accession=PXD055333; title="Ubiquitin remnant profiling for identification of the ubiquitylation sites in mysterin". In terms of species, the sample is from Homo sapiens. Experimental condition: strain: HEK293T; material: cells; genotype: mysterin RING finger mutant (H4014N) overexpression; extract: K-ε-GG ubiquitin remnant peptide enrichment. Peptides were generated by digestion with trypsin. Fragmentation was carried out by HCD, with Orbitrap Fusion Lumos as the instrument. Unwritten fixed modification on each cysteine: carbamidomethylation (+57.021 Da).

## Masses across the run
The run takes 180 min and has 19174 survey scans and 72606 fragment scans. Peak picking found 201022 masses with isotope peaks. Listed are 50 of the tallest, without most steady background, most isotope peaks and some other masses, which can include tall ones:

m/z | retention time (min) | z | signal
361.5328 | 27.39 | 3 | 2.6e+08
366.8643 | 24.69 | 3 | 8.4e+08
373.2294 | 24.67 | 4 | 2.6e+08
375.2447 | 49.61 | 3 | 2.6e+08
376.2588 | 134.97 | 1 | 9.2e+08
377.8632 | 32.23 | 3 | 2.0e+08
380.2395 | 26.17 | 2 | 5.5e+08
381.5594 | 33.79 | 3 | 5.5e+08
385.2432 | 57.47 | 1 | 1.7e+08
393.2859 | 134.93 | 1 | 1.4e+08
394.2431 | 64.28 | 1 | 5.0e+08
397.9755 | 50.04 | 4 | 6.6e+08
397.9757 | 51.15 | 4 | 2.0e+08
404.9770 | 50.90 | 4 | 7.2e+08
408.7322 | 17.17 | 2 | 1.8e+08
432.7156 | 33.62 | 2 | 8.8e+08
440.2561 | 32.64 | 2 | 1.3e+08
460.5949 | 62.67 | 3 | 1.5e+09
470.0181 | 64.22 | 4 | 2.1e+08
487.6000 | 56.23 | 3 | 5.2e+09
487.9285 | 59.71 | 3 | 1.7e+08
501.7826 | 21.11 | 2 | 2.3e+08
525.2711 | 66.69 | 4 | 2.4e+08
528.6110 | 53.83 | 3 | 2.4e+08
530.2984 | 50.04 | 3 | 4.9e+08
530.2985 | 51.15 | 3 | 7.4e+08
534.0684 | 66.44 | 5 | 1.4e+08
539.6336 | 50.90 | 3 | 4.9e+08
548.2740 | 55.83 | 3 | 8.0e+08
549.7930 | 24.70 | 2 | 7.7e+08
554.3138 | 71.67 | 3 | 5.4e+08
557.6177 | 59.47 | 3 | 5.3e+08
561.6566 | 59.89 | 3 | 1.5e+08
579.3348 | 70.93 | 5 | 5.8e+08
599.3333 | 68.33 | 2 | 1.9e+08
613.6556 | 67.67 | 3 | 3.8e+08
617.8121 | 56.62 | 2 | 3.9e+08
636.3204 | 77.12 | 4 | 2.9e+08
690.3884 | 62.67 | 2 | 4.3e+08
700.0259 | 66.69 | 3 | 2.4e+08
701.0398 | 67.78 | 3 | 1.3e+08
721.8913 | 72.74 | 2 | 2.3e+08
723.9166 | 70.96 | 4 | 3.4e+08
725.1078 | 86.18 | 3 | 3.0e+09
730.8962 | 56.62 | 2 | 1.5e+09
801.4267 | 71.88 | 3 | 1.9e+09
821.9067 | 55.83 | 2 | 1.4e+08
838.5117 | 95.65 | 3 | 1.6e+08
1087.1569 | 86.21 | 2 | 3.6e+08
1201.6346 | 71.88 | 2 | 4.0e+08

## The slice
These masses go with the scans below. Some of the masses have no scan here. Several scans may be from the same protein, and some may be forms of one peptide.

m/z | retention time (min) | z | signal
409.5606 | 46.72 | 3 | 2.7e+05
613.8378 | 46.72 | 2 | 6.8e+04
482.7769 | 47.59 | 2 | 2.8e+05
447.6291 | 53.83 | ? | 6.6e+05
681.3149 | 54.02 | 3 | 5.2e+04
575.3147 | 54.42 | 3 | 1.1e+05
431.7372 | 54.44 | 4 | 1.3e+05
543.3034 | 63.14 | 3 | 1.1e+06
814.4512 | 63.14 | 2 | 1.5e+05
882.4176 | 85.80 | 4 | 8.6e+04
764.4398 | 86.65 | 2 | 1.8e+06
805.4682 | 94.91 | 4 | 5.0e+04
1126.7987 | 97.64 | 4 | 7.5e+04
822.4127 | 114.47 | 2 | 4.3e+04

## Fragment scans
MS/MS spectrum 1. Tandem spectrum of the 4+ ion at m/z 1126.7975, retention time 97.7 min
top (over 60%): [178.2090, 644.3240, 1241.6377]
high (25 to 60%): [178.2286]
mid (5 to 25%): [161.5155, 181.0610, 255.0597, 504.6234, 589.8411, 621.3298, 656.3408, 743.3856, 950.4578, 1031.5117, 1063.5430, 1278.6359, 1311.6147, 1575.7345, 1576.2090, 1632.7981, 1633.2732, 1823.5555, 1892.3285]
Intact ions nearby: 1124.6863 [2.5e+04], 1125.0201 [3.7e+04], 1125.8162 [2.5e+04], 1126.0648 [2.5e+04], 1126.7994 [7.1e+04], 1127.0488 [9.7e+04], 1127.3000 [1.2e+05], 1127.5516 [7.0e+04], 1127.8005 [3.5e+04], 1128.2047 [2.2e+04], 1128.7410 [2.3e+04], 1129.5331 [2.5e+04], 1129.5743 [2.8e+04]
Likeliest peptide: ISPEDTHLAVSQPLTEMFTSSFCK(gg)NDVLPLSNSVPEDVGK at M+1, probability 0.55
Fragment annotation: {"y12(2+)": 621.33, "y6": 644.32, "y7": 743.39, "y10": 1031.51, "b10": 1063.54, "y12": 1241.64, "b12": 1278.64}

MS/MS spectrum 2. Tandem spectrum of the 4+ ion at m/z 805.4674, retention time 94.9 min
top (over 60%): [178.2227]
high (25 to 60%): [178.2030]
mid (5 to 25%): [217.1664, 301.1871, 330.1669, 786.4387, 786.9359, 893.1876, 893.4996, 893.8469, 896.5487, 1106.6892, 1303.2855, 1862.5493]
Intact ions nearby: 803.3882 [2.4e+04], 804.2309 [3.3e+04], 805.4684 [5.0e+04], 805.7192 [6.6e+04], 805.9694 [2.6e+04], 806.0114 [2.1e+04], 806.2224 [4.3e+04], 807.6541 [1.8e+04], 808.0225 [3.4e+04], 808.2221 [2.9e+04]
Likeliest peptide: SELLVPGSQLILGPHESK(gg)IPILLIQQPGK, probability 0.60
Fragment annotation: {"y3": 301.19, "b3": 330.17, "y24(3+)": 893.19, "y8": 896.55, "y10": 1106.69}

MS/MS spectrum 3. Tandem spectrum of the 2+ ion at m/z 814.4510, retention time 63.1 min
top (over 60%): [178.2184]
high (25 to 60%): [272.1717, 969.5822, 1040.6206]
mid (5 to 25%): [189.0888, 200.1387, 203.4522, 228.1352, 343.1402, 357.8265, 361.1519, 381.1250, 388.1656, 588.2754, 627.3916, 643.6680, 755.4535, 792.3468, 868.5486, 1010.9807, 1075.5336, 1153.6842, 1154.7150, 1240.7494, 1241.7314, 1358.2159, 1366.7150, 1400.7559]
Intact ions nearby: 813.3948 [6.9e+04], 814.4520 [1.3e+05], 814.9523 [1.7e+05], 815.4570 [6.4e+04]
Likeliest peptide: NICSLATIQK(gg)IPR, probability 0.99
Fragment annotation: {"a2": 200.14, "b2": 228.14, "y2": 272.17, "int ICS": 361.15, "b3": 388.17, "b5": 588.28, "y4": 627.39, "y5": 755.45, "y6": 868.55, "y7": 969.58, "y8": 1040.62, "y9": 1153.68, "y10": 1240.75, "y11": 1400.76}

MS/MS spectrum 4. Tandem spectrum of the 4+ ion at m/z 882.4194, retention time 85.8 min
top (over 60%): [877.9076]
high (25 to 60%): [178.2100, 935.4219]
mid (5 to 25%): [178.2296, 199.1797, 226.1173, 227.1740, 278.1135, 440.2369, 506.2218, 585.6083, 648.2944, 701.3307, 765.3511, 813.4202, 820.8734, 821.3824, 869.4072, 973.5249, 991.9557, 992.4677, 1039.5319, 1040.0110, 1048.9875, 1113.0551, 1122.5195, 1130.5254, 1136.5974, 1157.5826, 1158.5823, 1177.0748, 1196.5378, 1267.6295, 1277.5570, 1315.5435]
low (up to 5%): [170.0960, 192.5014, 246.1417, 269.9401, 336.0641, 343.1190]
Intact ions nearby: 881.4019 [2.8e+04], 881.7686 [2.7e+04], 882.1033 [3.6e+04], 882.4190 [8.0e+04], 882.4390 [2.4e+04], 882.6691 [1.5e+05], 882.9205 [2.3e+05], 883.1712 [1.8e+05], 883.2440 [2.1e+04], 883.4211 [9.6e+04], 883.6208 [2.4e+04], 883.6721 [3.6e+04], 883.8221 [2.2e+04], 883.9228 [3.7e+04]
Likeliest peptide: LLVGAADGYLYMYNLDPQEGGECALMK(gg)QHR, probability 0.90
Fragment annotation: {"a2": 199.18, "int PQ": 226.12, "b2": 227.17, "int YN": 278.11, "y3": 440.24, "int YNLD": 506.22, "y14(3+)": 585.61, "y12(2+)": 765.35, "y5": 813.42, "y13-NH3(2+)": 820.87, "y13-NH3(2+) 13C": 821.38, "y14-NH3(2+)": 869.41, "y14(2+)": 877.91, "y15(2+)": 935.42, "b10": 973.52, "y16(2+)": 991.96, "y17(2+)": 1048.99, "y18(2+)": 1130.53, "b11": 1136.60, "y8": 1157.58, "y8 13C": 1158.58, "b12": 1267.63, "y20(2+)": 1277.56}

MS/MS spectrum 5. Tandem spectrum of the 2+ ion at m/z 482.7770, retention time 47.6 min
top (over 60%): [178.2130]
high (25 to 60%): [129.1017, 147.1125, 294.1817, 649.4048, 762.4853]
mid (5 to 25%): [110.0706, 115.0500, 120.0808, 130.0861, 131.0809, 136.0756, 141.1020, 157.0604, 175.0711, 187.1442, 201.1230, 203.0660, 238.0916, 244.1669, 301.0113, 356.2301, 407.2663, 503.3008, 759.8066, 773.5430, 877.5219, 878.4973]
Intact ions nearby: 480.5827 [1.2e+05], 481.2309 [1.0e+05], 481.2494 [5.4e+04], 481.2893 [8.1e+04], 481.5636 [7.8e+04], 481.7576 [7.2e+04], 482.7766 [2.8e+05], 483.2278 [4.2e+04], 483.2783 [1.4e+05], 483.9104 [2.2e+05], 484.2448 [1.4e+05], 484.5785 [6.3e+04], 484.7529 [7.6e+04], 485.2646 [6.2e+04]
Likeliest peptide: SDIK(gg)LFK, probability 0.99
Fragment annotation: {"imm F": 120.08, "y1-H2O": 129.10, "y1-NH3": 130.09, "y1": 147.11, "a2": 175.07, "b2": 203.07, "y2": 294.18, "int IK(gg)": 356.23, "y3": 407.27, "int K(gg)LF": 503.30, "y4": 649.40, "y5": 762.49, "y6": 877.52}

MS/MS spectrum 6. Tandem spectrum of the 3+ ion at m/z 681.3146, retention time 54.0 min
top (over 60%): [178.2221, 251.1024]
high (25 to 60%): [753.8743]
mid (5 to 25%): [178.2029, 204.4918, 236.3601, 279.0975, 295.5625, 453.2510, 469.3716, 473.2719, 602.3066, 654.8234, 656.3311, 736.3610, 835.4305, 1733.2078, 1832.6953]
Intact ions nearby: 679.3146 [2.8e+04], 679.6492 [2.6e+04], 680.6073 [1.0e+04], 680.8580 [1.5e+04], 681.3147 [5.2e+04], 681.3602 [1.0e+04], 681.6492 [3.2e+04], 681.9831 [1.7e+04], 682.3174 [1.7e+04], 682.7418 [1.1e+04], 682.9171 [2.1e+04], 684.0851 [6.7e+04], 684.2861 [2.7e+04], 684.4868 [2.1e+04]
Likeliest peptide: DYEQPTCAK(gg)VENAQFK, probability 0.90
Fragment annotation: {"a2": 251.10, "b2": 279.10, "y10(2+)": 654.82, "y6": 736.36, "y12(2+)": 753.87, "y7": 835.43}

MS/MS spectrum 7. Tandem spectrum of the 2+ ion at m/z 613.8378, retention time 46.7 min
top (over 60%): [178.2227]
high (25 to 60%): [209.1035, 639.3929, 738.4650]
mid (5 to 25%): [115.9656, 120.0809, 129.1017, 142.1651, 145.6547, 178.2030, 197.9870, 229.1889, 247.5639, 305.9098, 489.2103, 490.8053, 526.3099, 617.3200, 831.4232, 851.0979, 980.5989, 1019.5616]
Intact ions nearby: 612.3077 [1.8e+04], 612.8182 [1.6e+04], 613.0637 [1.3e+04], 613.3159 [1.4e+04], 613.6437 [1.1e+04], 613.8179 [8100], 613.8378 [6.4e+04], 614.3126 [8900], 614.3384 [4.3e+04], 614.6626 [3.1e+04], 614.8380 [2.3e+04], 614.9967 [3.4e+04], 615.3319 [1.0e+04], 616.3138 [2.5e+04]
Likeliest peptide: DMK(gg)VLHTIR, probability 0.99
Fragment annotation: {"b3": 489.21, "y7(2+)": 490.81, "y4": 526.31, "y5": 639.39, "y6": 738.47, "y7": 980.60}

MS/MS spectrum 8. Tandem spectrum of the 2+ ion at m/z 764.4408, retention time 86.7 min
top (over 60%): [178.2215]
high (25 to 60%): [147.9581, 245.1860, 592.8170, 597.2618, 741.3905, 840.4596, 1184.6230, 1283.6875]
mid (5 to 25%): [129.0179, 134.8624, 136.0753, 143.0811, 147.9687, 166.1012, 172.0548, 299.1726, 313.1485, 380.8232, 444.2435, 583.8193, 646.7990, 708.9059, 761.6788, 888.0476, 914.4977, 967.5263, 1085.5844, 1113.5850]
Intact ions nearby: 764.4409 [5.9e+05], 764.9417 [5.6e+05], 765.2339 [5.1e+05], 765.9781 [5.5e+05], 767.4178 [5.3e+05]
Likeliest peptide: AASTIK(gg)EVAQAVLL, probability 0.90
Fragment annotation: {"b2": 143.08, "y2": 245.19, "int VAQ": 299.17, "b4-H2O": 313.15, "b5": 444.24, "b11(2+)": 592.82, "b8": 914.50, "b9-H2O": 967.53, "a10": 1085.58, "b10": 1113.59, "b11": 1184.62, "b12": 1283.69}

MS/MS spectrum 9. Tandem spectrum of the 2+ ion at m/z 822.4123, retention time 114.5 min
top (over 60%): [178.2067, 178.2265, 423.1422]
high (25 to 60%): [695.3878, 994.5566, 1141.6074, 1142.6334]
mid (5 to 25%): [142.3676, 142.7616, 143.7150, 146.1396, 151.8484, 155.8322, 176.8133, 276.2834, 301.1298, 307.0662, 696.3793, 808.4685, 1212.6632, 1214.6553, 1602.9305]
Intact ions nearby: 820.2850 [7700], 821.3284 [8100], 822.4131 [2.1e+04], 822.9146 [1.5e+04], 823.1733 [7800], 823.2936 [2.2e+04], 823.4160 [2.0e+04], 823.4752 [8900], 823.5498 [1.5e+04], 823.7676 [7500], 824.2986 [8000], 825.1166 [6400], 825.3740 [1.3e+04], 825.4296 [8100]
Likeliest peptide: GWGMAFWIPFIYR, probability 0.99
Fragment annotation: {"b3": 301.13, "y5": 695.39, "y6": 808.47, "y7": 994.56, "y8": 1141.61, "y9": 1212.66}

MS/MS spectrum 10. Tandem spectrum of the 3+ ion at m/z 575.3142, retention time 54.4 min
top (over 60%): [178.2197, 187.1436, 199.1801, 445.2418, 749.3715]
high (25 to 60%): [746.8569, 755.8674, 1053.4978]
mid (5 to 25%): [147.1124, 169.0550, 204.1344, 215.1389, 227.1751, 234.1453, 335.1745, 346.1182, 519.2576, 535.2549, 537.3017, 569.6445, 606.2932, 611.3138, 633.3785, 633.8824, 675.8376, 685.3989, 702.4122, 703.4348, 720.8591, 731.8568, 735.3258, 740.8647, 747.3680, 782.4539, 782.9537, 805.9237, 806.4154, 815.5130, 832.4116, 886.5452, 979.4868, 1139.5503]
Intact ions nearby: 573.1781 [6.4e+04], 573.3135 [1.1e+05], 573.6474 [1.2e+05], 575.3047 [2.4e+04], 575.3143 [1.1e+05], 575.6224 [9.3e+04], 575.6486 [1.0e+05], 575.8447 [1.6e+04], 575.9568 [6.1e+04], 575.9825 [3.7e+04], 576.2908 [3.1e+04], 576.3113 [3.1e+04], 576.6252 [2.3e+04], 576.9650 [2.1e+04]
Likeliest peptide: CGQIHK(gg)ALQGISGLK, probability 0.90
Fragment annotation: {"y1": 147.11, "b3": 346.12, "p-NH3(3+)": 569.64, "y11(2+)": 633.38, "y11(2+) 13C": 633.88, "y7-NH3": 685.40, "y7": 702.41, "y14(2+)": 782.45, "y14(2+) 13C": 782.95, "y8": 815.51, "y9": 886.55}

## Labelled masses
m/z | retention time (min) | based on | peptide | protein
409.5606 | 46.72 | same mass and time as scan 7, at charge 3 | DMK(gg)VLHTIR | WIPI2
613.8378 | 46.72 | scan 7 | DMK(gg)VLHTIR | WIPI2
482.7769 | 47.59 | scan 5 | SDIK(gg)LFK | SPTLC1
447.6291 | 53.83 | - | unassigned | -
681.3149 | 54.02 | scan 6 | DYEQPTCAK(gg)VENAQFK | TASOR
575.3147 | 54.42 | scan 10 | CGQIHK(gg)ALQGISGLK | SPTLC1
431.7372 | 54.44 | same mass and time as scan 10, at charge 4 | CGQIHK(gg)ALQGISGLK | SPTLC1
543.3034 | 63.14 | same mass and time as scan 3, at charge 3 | NICSLATIQK(gg)IPR | WIPI2
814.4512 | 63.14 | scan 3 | NICSLATIQK(gg)IPR | WIPI2
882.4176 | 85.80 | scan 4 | LLVGAADGYLYMYNLDPQEGGECALMK(gg)QHR | WIPI2
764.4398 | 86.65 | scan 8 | AASTIK(gg)EVAQAVLL | SPTLC1
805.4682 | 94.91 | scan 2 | SELLVPGSQLILGPHESK(gg)IPILLIQQPGK (uncertain) | POP1, if the peptide is right
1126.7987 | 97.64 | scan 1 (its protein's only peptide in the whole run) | ISPEDTHLAVSQPLTEMFTSSFCK(gg)NDVLPLSNSVPEDVGK at M+1 (uncertain) | SGTB, if the peptide is right (rests on one peptide)
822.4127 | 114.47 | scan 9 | GWGMAFWIPFIYR | POP1

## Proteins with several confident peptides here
- Scans 3, 4 and 7: 3 peptides of WD repeat domain phosphoinositide-interacting protein 2 (WIPI2, Q9Y4P8). These scans cover residues 144-152 and 332-374 of its 454 residues.
- Scans 5, 8 and 10: 3 peptides of Serine palmitoyltransferase 1 (SPTLC1, O15269). These scans cover residues 204-210, 370-384 and 460-473 of its 473 residues.